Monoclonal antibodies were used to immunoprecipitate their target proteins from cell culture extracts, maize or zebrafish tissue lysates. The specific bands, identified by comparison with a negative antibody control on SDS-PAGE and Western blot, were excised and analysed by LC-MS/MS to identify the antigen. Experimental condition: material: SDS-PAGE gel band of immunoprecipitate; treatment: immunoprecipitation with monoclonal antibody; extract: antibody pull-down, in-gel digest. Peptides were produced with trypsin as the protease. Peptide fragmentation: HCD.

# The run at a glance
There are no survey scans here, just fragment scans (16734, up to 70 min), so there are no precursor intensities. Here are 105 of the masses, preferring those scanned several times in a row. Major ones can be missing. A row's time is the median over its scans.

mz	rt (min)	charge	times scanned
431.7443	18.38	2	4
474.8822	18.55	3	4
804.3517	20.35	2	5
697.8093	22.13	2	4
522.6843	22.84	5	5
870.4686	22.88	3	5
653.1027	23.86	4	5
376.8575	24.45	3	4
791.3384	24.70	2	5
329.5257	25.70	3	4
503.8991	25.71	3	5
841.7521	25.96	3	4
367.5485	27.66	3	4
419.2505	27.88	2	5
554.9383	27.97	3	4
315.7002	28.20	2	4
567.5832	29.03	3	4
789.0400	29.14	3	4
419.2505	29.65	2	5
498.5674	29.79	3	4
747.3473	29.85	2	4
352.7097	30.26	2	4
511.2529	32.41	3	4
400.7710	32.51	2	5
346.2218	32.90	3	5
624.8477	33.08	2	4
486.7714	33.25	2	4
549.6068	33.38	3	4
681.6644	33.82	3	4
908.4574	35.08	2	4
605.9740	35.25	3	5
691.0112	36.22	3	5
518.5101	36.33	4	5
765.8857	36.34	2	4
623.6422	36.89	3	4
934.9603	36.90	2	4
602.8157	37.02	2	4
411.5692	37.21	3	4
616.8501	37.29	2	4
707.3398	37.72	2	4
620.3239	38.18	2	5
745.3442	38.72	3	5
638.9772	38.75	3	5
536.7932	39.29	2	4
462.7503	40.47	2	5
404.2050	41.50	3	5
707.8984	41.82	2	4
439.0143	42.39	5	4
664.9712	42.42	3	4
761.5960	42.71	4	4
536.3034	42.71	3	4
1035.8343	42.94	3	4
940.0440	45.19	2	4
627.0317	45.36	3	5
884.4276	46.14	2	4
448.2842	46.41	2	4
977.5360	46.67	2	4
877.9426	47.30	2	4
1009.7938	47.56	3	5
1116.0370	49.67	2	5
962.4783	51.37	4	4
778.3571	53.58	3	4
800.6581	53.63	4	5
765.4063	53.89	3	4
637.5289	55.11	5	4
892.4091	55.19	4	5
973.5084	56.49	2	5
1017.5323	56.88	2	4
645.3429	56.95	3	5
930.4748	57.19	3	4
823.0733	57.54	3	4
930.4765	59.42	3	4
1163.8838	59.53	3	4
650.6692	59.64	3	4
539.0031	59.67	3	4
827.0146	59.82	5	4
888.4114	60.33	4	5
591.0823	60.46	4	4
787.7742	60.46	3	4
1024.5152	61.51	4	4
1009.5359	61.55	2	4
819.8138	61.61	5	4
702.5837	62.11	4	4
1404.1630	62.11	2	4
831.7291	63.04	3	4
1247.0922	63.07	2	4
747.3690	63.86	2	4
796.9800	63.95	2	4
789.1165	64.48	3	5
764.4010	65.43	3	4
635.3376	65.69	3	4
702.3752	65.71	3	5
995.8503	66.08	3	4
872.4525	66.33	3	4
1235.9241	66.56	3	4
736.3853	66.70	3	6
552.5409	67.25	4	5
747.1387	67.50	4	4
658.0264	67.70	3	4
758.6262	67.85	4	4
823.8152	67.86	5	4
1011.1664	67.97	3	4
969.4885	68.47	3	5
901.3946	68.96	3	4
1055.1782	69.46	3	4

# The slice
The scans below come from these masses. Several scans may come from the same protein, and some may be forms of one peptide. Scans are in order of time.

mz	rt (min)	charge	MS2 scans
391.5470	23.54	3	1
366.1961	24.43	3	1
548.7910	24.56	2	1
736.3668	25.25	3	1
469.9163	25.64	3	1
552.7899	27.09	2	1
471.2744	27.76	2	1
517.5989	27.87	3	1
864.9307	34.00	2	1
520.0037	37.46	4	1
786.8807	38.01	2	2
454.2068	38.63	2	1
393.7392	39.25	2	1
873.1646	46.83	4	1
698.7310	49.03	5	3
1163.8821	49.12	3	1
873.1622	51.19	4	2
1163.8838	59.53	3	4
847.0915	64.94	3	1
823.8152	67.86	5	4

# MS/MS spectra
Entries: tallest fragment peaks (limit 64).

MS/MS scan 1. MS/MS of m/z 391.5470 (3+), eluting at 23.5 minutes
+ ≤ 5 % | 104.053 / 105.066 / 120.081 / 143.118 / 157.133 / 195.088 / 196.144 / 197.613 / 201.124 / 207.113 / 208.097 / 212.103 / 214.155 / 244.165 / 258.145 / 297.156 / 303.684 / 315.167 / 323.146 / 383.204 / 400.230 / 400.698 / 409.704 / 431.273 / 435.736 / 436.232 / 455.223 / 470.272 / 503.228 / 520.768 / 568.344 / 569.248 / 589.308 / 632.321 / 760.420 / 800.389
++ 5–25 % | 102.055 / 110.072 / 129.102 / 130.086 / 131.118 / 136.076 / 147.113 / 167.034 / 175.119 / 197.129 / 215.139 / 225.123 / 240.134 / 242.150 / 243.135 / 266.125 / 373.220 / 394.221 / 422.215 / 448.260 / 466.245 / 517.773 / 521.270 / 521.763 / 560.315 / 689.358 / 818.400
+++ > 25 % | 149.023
Assignment: LQLEEERQK
Posterior probability: 0.99
Source protein: Leucine-rich repeat flightless-interacting protein 2 (LRRFIP2, Q9Y608, Homo sapiens)
Identified fragments:
147.113 y1
431.273 y3
560.315 y4
689.358 y5
818.400 y6
409.704 y6 2+
466.245 y7 2+
242.150 b2
129.102 y1-H2O
130.086 y1-NH3
258.145 y2-NH3
800.389 y6-H2O
400.698 y6-H2O 2+
521.270 y8-H2O 2+
521.763 y8-NH3 2+
225.123 b2-NH3
214.155 a2
102.055 Imm-E

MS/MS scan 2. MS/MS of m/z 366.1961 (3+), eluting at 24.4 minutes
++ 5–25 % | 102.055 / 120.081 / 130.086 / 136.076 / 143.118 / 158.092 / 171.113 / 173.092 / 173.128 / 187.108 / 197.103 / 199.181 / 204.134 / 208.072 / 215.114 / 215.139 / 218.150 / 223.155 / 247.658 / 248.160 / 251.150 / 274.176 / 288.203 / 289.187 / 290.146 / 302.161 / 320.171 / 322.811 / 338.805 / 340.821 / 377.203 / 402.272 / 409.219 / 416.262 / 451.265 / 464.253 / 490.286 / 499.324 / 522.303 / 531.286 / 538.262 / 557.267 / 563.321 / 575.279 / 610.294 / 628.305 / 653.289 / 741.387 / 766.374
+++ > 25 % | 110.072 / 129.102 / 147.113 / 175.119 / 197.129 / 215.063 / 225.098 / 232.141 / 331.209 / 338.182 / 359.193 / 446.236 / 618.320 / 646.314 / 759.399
Assignment: LSHIAEDVGR
Posterior probability: 0.99
Source protein: Rho GTPase-activating protein 4 (ARHGAP4, P98171, Homo sapiens)
Identified fragments:
175.119 y1
232.141 y2
331.209 y3
446.236 y4
575.279 y5
646.314 y6
759.399 y7
338.182 b3
451.265 b4
522.303 b5
766.374 b7
158.092 y1-NH3
215.114 y2-NH3
557.267 y5-H2O
628.305 y6-H2O
741.387 y7-H2O
320.171 b3-H2O
173.128 a2
197.103 int(SH-CO)
223.155 int(HI-CO)
225.098 int(SH)
251.150 int(HI)
409.219 int(SHIA)
102.055 Imm-E
110.072 Imm-H

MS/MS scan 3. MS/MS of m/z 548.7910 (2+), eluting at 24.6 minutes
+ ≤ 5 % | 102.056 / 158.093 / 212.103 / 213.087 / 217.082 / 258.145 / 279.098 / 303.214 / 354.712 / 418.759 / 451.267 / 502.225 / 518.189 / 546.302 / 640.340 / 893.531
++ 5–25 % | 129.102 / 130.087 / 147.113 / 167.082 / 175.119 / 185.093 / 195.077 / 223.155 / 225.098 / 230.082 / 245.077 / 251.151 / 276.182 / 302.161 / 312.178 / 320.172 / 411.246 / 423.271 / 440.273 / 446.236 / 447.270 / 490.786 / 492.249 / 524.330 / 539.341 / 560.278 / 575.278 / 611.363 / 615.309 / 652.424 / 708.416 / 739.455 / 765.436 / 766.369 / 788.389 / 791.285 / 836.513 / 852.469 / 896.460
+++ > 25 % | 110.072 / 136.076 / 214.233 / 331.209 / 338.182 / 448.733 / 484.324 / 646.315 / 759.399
Same neutral mass as scan 2, in a different charge state and at about the same time. Recurring here: that scan's b4, b7, y1, y3, y4, y5, y6 and y7.
Assignment: LSHIAEDVGR
Posterior probability: 0.99
Source protein: Rho GTPase-activating protein 4 (ARHGAP4, P98171, Homo sapiens)
Identified fragments:
175.119 y1
331.209 y3
446.236 y4
575.278 y5
646.315 y6
759.399 y7
896.460 y8
448.733 y8 2+
492.249 y9 2+
338.182 b3
451.267 b4
766.369 b7
158.093 y1-NH3
320.172 b3-H2O
423.271 a4
217.082 int(ED-CO)
223.155 int(HI-CO)
225.098 int(SH)
245.077 int(ED)
251.151 int(HI)
102.056 Imm-E
110.072 Imm-H
Probably co-isolated: QEYDESGPSIVHRK (3+, m/z 548.94): y1 147.113, y2 303.214, y3 440.273, y4 539.341, y5 652.424, y6 739.455, y7 836.513, y8 893.531

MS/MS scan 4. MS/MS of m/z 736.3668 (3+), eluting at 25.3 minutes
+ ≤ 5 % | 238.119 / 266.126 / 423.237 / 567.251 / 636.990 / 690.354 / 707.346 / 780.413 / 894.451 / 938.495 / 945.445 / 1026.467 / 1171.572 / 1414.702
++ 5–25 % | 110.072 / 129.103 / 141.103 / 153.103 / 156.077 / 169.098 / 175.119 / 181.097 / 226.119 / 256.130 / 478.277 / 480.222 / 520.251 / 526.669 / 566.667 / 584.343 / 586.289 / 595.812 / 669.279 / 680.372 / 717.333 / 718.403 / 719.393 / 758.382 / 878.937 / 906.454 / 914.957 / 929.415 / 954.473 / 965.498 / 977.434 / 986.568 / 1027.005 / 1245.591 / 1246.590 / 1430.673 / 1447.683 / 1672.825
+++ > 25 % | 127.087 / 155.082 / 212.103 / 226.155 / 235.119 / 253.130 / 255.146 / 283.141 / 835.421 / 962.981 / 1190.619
Assignment: GPGAPASPSASHPQGLDTTPKPH
Posterior probability: 0.99
Source protein: Rho GTPase-activating protein 4 (ARHGAP4, P98171, Homo sapiens)
Identified fragments:
156.077 y1
253.130 y2
478.277 y4
680.372 y6
965.498 y9
1190.619 y11
595.812 y11 2+
1414.702 y13
835.421 y16 2+
878.937 y17 2+
962.981 y19 2+
1027.005 y21 2+
155.082 b2
212.103 b3
283.141 b4
235.119 y2-H2O
954.473 y19-NH3 2+
520.251 b7-H2O
127.087 a2
255.146 a4
141.103 int(AP-CO)
169.098 int(AP)
226.119 int(PQ)
226.155 int(PK)
238.119 int(PAS-H2O)
256.130 int(PAS)
480.222 int(PSASH)
110.072 Imm-H

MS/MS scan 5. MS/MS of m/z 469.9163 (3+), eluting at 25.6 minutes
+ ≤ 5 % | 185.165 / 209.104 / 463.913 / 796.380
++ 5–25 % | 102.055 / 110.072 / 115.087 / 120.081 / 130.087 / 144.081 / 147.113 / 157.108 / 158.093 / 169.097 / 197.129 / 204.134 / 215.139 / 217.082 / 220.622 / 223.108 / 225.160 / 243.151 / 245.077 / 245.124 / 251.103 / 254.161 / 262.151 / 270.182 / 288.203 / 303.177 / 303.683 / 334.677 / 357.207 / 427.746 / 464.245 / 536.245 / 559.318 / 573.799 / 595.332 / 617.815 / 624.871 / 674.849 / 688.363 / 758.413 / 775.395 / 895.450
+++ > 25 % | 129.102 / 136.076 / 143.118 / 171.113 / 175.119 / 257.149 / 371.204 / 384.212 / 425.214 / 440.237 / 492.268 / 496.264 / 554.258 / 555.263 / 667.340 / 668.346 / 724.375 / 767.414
Assignment: RRAEVELEYSR
Posterior probability: 0.99
Source protein: Rho GTPase-activating protein 4 (ARHGAP4, P98171, Homo sapiens)
Identified fragments:
175.119 y1
262.151 y2
425.214 y3
554.258 y4
667.340 y5
796.380 y6
895.450 y7
157.108 b2 2+
257.149 b4 2+
371.204 b6 2+
427.746 b7 2+
492.268 b8 2+
573.799 b9 2+
158.093 y1-NH3
245.124 y2-NH3
536.245 y4-H2O
496.264 b4-NH3
595.332 b5-NH3
724.375 b6-NH3
463.913 prec-H2O 3+
464.245 prec-NH3 3+
223.108 int(YS-CO)
251.103 int(YS)
102.055 Imm-E
136.076 Imm-Y

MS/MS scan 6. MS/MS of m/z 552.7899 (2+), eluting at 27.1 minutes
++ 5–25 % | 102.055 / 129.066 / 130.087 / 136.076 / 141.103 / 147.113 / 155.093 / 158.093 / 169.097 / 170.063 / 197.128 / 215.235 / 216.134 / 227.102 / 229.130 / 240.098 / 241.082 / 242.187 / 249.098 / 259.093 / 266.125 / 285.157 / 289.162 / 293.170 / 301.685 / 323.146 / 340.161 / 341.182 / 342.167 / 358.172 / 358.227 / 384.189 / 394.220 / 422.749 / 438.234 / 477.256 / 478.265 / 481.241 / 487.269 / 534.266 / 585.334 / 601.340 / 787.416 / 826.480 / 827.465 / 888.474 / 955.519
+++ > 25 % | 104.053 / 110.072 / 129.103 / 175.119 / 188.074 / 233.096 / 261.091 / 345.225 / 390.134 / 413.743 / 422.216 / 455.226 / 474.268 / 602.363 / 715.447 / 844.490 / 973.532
Assignment: MEELKEGLR
Posterior probability: 0.99
Source protein: Leucine-rich repeat flightless-interacting protein 2 (LRRFIP2, Q9Y608, Homo sapiens)
Identified fragments:
175.119 y1
345.225 y3
474.268 y4
602.363 y5
301.685 y5 2+
715.447 y6
358.227 y6 2+
844.490 y7
422.749 y7 2+
973.532 y8
487.269 y8 2+
261.091 b2
390.134 b3
158.093 y1-NH3
585.334 y5-NH3
293.170 y5-NH3 2+
826.480 y7-H2O
827.465 y7-NH3
413.743 y7-H2O 2+
955.519 y8-H2O
478.265 y8-H2O 2+
233.096 a2
241.082 int(EE-H2O)
242.187 int(LK)
259.093 int(EE)
102.055 Imm-E
104.053 Imm-M

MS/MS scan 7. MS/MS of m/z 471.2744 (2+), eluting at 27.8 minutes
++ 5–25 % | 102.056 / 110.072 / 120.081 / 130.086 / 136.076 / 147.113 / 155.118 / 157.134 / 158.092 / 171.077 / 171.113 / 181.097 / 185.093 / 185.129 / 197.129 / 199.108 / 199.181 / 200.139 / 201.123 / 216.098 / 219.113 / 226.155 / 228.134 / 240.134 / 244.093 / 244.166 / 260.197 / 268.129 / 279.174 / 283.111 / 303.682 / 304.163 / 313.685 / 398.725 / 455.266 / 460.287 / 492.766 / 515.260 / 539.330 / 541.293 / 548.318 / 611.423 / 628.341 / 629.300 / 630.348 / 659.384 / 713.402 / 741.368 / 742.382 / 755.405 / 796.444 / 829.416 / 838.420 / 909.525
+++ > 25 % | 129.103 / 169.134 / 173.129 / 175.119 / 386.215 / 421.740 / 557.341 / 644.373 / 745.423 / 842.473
Assignment: VPTSPTAIR
Posterior probability: 0.99
Source protein: Cullin-associated NEDD8-dissociated protein 2 (CAND2, O75155, Homo sapiens)
Identified fragments:
175.119 y1
460.287 y4
557.341 y5
279.174 y5 2+
644.373 y6
745.423 y7
842.473 y8
421.740 y8 2+
197.129 b2
158.092 y1-NH3
539.330 y5-H2O
313.685 y6-H2O 2+
169.134 a2

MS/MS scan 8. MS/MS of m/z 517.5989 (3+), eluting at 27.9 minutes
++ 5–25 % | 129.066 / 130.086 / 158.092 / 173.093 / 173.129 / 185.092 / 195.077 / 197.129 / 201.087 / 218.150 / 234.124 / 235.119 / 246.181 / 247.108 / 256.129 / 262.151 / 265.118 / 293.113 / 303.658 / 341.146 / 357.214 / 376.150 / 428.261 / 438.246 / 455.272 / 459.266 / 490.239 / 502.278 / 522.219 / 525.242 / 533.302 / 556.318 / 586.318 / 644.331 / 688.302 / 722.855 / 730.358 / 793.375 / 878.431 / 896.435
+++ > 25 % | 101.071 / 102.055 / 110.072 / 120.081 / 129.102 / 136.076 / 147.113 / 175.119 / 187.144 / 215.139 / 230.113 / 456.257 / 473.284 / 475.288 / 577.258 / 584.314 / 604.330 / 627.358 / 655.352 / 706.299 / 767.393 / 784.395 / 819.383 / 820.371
Assignment: ERGLQAEYETQVK
Posterior probability: 0.99
Source protein: Rho GTPase-activating protein 4 (ARHGAP4, P98171, Homo sapiens)
Identified fragments:
147.113 y1
246.181 y2
475.288 y4
604.330 y5
767.393 y6
896.435 y7
456.257 b4
584.314 b5
655.352 b6
784.395 b7
129.102 y1-H2O
130.086 y1-NH3
357.214 y3-NH3
586.318 y5-H2O
878.431 y7-H2O
438.246 b4-H2O
102.055 a1
428.261 a4
556.318 a5
627.358 a6
173.093 int(AE-CO)
201.087 int(AE)
230.113 int(TQ)
265.118 int(EY-CO)
293.113 int(EY)
455.272 int(RGLQ)
522.219 int(YETQ)
101.071 Imm-Q
136.076 Imm-Y

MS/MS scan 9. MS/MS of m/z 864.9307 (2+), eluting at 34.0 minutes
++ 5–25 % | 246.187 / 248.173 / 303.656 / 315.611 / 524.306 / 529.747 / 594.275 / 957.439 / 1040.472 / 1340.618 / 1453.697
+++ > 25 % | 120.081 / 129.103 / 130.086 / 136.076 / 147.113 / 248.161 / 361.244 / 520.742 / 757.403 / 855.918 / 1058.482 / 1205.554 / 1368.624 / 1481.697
Assignment: RGQQQETETFYLTK
Posterior probability: 0.90
Source protein: Rho GTPase-activating protein 4 (ARHGAP4, P98171, Homo sapiens)
Identified fragments:
147.113 y1
248.161 y2
361.244 y3
524.306 y4
957.439 b8
1058.482 b9
529.747 b9 2+
1205.554 b10
1368.624 b11
1481.697 b12
129.103 y1-H2O
130.086 y1-NH3
1040.472 b9-H2O
520.742 b9-H2O 2+
594.275 b10-H2O 2+
1340.618 a11
855.918 prec-H2O 2+
120.081 Imm-F
136.076 Imm-Y

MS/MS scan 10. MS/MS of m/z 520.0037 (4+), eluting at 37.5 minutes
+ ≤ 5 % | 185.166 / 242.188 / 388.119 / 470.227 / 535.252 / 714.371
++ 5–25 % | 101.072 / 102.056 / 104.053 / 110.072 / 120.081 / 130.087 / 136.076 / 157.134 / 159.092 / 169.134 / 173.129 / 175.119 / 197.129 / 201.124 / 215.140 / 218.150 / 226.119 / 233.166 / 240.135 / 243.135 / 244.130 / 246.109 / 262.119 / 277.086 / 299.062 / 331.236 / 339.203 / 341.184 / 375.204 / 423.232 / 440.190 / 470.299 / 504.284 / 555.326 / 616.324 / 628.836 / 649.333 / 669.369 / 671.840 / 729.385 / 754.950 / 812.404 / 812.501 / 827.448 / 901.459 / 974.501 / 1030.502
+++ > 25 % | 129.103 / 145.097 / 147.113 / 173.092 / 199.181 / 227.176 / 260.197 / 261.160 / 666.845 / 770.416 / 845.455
Assignment: TALDKIEEM[+15.9949]EMTNSHLAK
Posterior probability: 0.98
Source protein: Leucine-rich repeat flightless-interacting protein 2 (LRRFIP2, Q9Y608, Homo sapiens)
Identified fragments:
147.113 y1
218.150 y2
331.236 y3
555.326 y5
669.369 y6
770.416 y7
901.459 y8
1030.502 y9
173.092 b2
129.103 y1-H2O
130.087 y1-NH3
201.124 y2-NH3
145.097 a2
440.190 int(TNSH)
470.299 int(LDKI)
102.056 Imm-E
104.053 Imm-M
110.072 Imm-H

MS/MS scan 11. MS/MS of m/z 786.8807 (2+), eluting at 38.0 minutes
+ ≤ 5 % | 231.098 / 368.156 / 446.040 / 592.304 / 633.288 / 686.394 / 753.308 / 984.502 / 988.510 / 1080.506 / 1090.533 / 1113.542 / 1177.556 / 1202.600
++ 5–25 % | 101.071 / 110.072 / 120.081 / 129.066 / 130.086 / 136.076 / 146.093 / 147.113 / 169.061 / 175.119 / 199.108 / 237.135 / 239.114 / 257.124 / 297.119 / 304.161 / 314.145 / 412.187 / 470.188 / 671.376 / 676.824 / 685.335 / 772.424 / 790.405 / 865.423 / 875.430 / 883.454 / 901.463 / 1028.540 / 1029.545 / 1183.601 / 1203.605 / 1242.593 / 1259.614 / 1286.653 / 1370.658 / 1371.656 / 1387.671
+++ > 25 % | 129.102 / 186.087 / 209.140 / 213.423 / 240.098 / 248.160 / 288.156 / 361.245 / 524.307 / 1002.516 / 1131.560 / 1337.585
Relative to scan 9, the neutral mass is about 156.10 Da lighter. Shared peaks include scan 9's y1, y2, y3 and y4.
Assignment: GQQQETETFYLTK
Posterior probability: 0.99
Source protein: Rho GTPase-activating protein 4 (ARHGAP4, P98171, Homo sapiens)
Identified fragments:
147.113 y1
248.160 y2
361.245 y3
524.307 y4
671.376 y5
772.424 y6
901.463 y7
1002.516 y8
1131.560 y9
1259.614 y10
1387.671 y11
186.087 b2
314.145 b3
129.102 y1-H2O
130.086 y1-NH3
883.454 y7-H2O
984.502 y8-H2O
1113.542 y9-H2O
1242.593 y10-NH3
1370.658 y11-NH3
685.335 y11-H2O 2+
169.061 b2-NH3
297.119 b3-NH3
231.098 int(ET)
257.124 int(QQ)
412.187 int(TFY)
101.071 Imm-Q
120.081 Imm-F
136.076 Imm-Y
1371.656 y11-NH3 13C
Probably co-isolated: GGKPEPPAMPQPVPTA (2+, m/z 787.41): y3 288.156, b9 865.423, b11 1090.533, b13 1286.653

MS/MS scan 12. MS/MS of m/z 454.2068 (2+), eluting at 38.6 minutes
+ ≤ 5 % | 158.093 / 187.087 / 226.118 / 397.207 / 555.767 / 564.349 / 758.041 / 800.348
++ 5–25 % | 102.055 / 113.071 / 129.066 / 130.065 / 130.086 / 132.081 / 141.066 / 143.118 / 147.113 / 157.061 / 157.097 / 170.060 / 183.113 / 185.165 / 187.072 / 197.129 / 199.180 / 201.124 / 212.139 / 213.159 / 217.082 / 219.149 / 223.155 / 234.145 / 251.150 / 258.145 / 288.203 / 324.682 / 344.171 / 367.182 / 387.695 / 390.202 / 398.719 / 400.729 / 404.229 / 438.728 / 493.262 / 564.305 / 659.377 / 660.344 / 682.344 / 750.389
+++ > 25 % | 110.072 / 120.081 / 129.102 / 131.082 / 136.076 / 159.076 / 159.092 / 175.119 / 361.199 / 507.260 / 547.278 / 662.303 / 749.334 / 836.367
Assignment: ASSDWWR
Posterior probability: 0.99
Source protein: Rho GTPase-activating protein 4 (ARHGAP4, P98171, Homo sapiens)
Identified fragments:
175.119 y1
361.199 y2
547.278 y3
662.303 y4
749.334 y5
836.367 y6
159.076 b2
158.093 y1-NH3
344.171 y2-NH3
141.066 b2-H2O
131.082 a2
159.092 Imm-W

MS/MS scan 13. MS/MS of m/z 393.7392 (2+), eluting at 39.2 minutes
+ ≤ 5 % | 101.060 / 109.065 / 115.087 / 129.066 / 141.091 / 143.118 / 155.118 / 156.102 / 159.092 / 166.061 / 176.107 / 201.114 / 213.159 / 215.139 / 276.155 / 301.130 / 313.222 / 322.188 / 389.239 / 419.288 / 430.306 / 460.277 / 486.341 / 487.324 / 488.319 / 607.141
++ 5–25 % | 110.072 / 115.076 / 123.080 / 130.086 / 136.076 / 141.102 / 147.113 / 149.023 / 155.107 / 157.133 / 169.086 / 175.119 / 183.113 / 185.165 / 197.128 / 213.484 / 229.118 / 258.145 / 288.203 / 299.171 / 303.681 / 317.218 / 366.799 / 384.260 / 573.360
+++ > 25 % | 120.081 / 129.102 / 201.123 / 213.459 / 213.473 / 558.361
Assignment: DIAGIGLK
Posterior probability: 0.85
Source protein: Cullin-associated NEDD8-dissociated protein 2 (CAND2, O75155, Homo sapiens)
Identified fragments:
147.113 y1
317.218 y3
430.306 y4
487.324 y5
558.361 y6
229.118 b2
129.102 y1-H2O
130.086 y1-NH3
201.123 a2
299.171 int(AGIG)

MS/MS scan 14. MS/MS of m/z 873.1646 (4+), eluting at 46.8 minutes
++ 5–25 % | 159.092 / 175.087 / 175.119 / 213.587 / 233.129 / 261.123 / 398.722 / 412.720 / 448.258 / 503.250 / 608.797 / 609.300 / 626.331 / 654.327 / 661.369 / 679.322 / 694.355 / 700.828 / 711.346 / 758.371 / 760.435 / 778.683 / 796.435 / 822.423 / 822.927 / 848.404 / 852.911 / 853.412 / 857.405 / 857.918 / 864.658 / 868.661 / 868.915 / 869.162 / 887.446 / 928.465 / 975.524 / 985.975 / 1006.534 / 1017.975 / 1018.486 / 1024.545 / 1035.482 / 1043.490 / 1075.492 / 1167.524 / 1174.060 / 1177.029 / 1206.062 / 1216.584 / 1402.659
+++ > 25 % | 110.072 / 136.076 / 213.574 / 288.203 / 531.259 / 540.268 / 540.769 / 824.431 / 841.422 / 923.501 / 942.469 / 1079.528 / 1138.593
Assignment: YLIEHGIVDNWDDM[+15.9949]EKIWHHTFYNELR
Posterior probability: 0.90
Source protein: Actin-1 (ZEAMMB73_Zm00001d019396, A0A1R3QGB5, Zea mays)
Identified fragments:
175.119 y1
288.203 y2
694.355 y5
841.422 y6
942.469 y7
1079.528 y8
540.268 y8 2+
1216.584 y9
608.797 y9 2+
1402.659 y10
822.423 y12 2+
1017.975 y15 2+
1075.492 y16 2+
1206.062 b19 2+
531.259 y8-H2O 2+
985.975 y15-CH4SO 2+
1043.490 y16-CH4SO 2+
1035.482 b17-H2O 2+
868.661 prec-H2O 4+
868.915 prec-NH3 4+
110.072 Imm-H
136.076 Imm-Y
159.092 Imm-W
540.769 y8 2+ 13C
609.300 y9 2+ 13C
822.927 y12 2+ 13C
869.162 prec-NH3 4+ 13C

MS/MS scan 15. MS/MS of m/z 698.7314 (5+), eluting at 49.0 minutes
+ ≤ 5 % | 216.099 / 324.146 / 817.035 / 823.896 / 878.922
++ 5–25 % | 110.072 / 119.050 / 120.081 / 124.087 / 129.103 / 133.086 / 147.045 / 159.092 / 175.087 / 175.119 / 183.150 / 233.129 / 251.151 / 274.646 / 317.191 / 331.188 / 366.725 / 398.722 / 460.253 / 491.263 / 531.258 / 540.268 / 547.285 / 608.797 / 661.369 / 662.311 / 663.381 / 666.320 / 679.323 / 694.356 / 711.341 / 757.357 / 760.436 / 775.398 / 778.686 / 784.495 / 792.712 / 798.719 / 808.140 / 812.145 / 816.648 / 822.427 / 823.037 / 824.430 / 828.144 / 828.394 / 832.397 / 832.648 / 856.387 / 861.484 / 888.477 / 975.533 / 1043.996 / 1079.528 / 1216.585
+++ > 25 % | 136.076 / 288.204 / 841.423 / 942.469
Same neutral mass as scan 14, at another charge, but 2 min later. Shared peaks include that scan's y5, y6, y7, y8, y8 2+, y9, y9 2+ and y12 2+.
Assignment: YLIEHGIVDNWDDM[+15.9949]EKIWHHTFYNELR
Posterior probability: 0.90
Source protein: Actin-1 (ZEAMMB73_Zm00001d019396, A0A1R3QGB5, Zea mays)
Identified fragments:
175.119 y1
288.204 y2
694.356 y5
841.423 y6
942.469 y7
1079.528 y8
540.268 y8 2+
1216.585 y9
608.797 y9 2+
822.427 y12 2+
531.258 y8-H2O 2+
324.146 int(WH)
110.072 Imm-H
120.081 Imm-F
136.076 Imm-Y
159.092 Imm-W

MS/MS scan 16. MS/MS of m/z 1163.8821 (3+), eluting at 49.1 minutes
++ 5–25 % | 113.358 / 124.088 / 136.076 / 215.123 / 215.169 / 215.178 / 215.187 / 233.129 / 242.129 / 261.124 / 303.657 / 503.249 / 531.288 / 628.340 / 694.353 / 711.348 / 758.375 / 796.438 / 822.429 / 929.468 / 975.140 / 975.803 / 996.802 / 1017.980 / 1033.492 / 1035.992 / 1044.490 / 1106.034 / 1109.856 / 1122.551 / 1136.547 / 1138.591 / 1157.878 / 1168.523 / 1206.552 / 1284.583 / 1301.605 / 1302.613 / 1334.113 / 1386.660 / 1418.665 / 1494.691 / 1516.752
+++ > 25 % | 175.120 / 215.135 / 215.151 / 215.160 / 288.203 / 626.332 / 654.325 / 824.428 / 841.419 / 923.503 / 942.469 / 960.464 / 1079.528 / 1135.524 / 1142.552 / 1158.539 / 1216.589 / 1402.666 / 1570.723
Same neutral mass as scan 15, at another charge and at about the same time. The peaks in common include that scan's y1, y2, y5, y6, y7, y8, y9 and y12 2+.
Assignment: YLIEHGIVDNWDDM[+15.9949]EKIWHHTFYNELR
Posterior probability: 0.99
Source protein: Actin-1 (ZEAMMB73_Zm00001d019396, A0A1R3QGB5, Zea mays)
Identified fragments:
175.120 y1
288.203 y2
531.288 y4
694.353 y5
841.419 y6
942.469 y7
1079.528 y8
1216.589 y9
1402.666 y10
758.375 y11 2+
822.429 y12 2+
960.464 y14 2+
1017.980 y15 2+
1168.523 y17 2+
1570.723 b13
1044.490 b17 2+
1142.552 prec-CH4SO 3+
1157.878 prec-H2O 3+
136.076 Imm-Y

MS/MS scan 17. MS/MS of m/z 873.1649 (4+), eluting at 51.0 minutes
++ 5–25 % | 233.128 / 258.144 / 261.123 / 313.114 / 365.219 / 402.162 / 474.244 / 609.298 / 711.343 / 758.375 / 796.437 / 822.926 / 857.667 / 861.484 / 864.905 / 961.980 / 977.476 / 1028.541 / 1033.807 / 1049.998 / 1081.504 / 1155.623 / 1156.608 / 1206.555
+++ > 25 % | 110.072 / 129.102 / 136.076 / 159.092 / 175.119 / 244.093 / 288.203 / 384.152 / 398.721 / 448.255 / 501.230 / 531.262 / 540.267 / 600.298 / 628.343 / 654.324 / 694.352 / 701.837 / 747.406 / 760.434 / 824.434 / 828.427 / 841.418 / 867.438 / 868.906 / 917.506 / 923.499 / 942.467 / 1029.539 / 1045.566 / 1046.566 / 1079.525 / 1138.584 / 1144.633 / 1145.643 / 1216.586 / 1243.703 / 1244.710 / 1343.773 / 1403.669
The same precursor as scan 14, but 4 min later. Recurring here: that scan's y1, y2, y5, y6, y7, y8, y8 2+ and y9.
Assignment: YLIEHGIVDNWDDM[+15.9949]EKIWHHTFYNELR
Posterior probability: 0.90
Source protein: Actin-1 (ZEAMMB73_Zm00001d019396, A0A1R3QGB5, Zea mays)
Identified fragments:
175.119 y1
288.203 y2
694.352 y5
841.418 y6
942.467 y7
1079.525 y8
540.267 y8 2+
1216.586 y9
701.837 y10 2+
758.375 y11 2+
531.262 y8-H2O 2+
868.906 prec-NH3 4+
110.072 Imm-H
136.076 Imm-Y
159.092 Imm-W

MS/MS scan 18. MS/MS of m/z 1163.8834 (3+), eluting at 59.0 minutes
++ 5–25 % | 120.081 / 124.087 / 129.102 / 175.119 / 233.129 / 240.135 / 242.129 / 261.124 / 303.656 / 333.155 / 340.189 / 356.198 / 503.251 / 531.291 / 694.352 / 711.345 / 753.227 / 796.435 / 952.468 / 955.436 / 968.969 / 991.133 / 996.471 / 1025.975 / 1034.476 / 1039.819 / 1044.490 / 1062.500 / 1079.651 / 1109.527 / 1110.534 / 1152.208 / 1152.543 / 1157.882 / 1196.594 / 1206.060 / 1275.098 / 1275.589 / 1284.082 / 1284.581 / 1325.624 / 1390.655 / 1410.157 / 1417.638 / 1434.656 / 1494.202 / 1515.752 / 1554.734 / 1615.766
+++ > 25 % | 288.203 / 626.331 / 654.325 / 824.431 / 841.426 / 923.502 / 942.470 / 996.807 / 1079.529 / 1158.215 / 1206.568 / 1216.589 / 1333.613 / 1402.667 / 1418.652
Same neutral mass as scan 14, at another charge, but 12 min later. Recurring here: scan 14's y1, y2, y5, y6, y7, y8, y9 and y10.
Assignment: YLIEHGIVDNWDDM[+15.9949]EKIWHHTFYNELR
Posterior probability: 0.85
Source protein: Actin-1 (ZEAMMB73_Zm00001d019396, A0A1R3QGB5, Zea mays)
Identified fragments:
175.119 y1
288.203 y2
531.291 y4
694.352 y5
841.426 y6
942.470 y7
1079.529 y8
1216.589 y9
1402.667 y10
1515.752 y11
1109.527 y26 3+
1044.490 b17 2+
1206.060 b19 2+
1062.500 y8-NH3
1157.882 prec-H2O 3+
1158.215 prec-NH3 3+
120.081 Imm-F
1206.568 b19 2+ 13C

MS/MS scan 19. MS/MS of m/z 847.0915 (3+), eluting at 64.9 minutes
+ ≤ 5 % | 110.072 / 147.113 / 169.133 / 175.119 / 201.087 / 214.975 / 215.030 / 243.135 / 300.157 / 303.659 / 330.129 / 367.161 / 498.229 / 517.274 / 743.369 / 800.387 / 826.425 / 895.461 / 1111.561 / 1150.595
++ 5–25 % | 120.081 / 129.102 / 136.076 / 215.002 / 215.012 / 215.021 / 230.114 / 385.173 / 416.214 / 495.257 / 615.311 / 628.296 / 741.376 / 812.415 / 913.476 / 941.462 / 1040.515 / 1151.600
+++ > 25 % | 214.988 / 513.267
Assignment: TQASQVQGLGSLEEAVEALDPPGDK
Posterior probability: 0.99
Source protein: Rho GTPase-activating protein 4 (ARHGAP4, P98171, Homo sapiens)
Identified fragments:
147.113 y1
416.214 y4
513.267 y5
628.296 y6
741.376 y7
812.415 y8
941.462 y9
1111.561 y11
230.114 b2
615.311 b6
743.369 b7
800.387 b8
913.476 b9
129.102 y1-H2O
495.257 y5-H2O
498.229 b5-H2O
895.461 b9-H2O
201.087 int(EA)
243.135 int(LE)
300.157 int(EAV)
330.129 int(EEA)
367.161 int(DPPG)

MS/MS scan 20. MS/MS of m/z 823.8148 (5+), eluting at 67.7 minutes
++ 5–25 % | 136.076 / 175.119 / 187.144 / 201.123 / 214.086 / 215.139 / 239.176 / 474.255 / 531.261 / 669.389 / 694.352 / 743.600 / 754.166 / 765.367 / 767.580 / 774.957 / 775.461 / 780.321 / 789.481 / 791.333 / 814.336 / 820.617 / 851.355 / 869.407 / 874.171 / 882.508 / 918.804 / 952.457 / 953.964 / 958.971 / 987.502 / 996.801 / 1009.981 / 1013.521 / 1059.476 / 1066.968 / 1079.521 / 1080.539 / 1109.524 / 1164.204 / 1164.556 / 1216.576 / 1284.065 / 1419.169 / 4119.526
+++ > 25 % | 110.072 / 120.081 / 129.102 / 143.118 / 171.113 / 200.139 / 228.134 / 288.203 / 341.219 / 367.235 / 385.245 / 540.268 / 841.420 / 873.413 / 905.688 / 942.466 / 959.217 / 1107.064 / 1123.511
Against scan 17, the neutral mass is about 625.41 Da heavier. Shared peaks include scan 17's y1, y2, y5, y6, y7, y8, y8 2+ and y9.
Assignment: GILTLKYLIEHGIVDNWDDM[+15.9949]EKIWHHTFYNELR
Posterior probability: 0.65
Next best: GILTLKYLIEHGIVDNW[+15.9949]DDMEKIWHHTFYNELR 0.15; GILTLKYLIEH[+15.9949]GIVDNWDDMEKIWHHTFYNELR 0.05
The site of the modification is ambiguous.
Source protein: Actin-1 (ZEAMMB73_Zm00001d019396, A0A1R3QGB5, Zea mays)
Identified fragments for the first candidate:
175.119 y1
288.203 y2
694.352 y5
841.420 y6
942.466 y7
1079.521 y8
540.268 y8 2+
1216.576 y9
1109.524 y26 3+
171.113 b2
385.245 b4
789.481 b7
531.261 y8-H2O 2+
1066.968 y16-NH3 2+
367.235 b4-H2O
143.118 a2
187.144 int(LT-CO)
215.139 int(LT)
110.072 Imm-H
120.081 Imm-F
136.076 Imm-Y

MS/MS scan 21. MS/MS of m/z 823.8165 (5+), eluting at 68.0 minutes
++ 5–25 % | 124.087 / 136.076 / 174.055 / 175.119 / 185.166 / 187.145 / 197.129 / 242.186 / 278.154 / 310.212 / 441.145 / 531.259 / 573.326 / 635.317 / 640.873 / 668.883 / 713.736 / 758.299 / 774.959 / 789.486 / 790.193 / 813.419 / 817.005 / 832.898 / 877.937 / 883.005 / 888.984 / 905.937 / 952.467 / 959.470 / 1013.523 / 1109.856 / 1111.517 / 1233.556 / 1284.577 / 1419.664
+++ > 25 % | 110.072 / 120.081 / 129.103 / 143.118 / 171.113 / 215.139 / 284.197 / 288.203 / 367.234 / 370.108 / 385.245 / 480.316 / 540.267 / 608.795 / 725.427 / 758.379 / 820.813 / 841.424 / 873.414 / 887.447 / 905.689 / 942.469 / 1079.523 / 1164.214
Compared with scan 17, this peptide measures about 625.42 Da heavier. The peaks in common include scan 17's y1, y2, y6, y7, y8, y8 2+ and y11 2+.
Assignment: GILTLKYLIEHGIVDNWDDM[+15.9949]EKIWHHTFYNELR
Posterior probability: 0.85
Source protein: Actin-1 (ZEAMMB73_Zm00001d019396, A0A1R3QGB5, Zea mays)
Identified fragments:
175.119 y1
288.203 y2
841.424 y6
942.469 y7
1079.523 y8
540.267 y8 2+
608.795 y9 2+
758.379 y11 2+
171.113 b2
284.197 b3
385.245 b4
789.486 b7
531.259 y8-H2O 2+
813.419 y12-H2O 2+
877.937 y13-H2O 2+
367.234 b4-H2O
480.316 b5-H2O
143.118 a2
187.145 int(LT-CO)
197.129 int(LT-H2O)
215.139 int(LT)
242.186 int(LK)
110.072 Imm-H
120.081 Imm-F
136.076 Imm-Y

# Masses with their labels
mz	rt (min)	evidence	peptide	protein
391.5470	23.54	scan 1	LQLEEERQK	LRRFIP2
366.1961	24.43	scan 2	LSHIAEDVGR	ARHGAP4
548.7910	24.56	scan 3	LSHIAEDVGR	ARHGAP4
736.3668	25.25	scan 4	GPGAPASPSASHPQGLDTTPKPH	ARHGAP4
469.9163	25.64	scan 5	RRAEVELEYSR	ARHGAP4
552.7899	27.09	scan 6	MEELKEGLR	LRRFIP2
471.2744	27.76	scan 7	VPTSPTAIR	CAND2
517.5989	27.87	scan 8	ERGLQAEYETQVK	ARHGAP4
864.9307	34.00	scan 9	RGQQQETETFYLTK	ARHGAP4
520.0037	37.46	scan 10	TALDKIEEM[+15.9949]EMTNSHLAK	LRRFIP2
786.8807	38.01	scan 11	GQQQETETFYLTK	ARHGAP4
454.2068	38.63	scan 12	ASSDWWR	ARHGAP4
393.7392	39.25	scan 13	DIAGIGLK	CAND2
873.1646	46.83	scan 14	YLIEHGIVDNWDDM[+15.9949]EKIWHHTFYNELR	Actin-1 (A0A1R3QGB5)
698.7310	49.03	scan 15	YLIEHGIVDNWDDM[+15.9949]EKIWHHTFYNELR	Actin-1 (A0A1R3QGB5)
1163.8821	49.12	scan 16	YLIEHGIVDNWDDM[+15.9949]EKIWHHTFYNELR	Actin-1 (A0A1R3QGB5)
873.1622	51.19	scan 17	YLIEHGIVDNWDDM[+15.9949]EKIWHHTFYNELR	Actin-1 (A0A1R3QGB5)
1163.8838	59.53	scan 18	YLIEHGIVDNWDDM[+15.9949]EKIWHHTFYNELR	Actin-1 (A0A1R3QGB5)
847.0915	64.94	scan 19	TQASQVQGLGSLEEAVEALDPPGDK	ARHGAP4
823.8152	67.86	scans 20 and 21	GILTLKYLIEHGIVDNWDDM[+15.9949]EKIWHHTFYNELR	Actin-1 (A0A1R3QGB5)

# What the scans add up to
- Scans 1, 6 and 10: 3 peptides of Leucine-rich repeat flightless-interacting protein 2 (LRRFIP2, Q9Y608, Homo sapiens). These scans cover residues 442-450, 589-597 and 688-705 of its 721 residues.
- Scans 2, 3, 4, 5, 8, 9, 11, 12 and 19: 8 peptides of Rho GTPase-activating protein 4 (ARHGAP4, P98171, Homo sapiens). These scans cover residues 10-22, 55-65, 132-141, 294-318, 430-443, 779-785 and 924-946 of its 946 residues.
- Scans 7 and 13: 2 peptides of Cullin-associated NEDD8-dissociated protein 2 (CAND2, O75155, Homo sapiens). These scans cover residues 104-111 and 227-235 of its 1236 residues.
- Scans 14, 15, 16, 17, 18, 20 and 21: 2 peptides of Actin-1 (ZEAMMB73_Zm00001d019396, A0A1R3QGB5, Zea mays). These scans cover residues 49-81 of its 168 residues.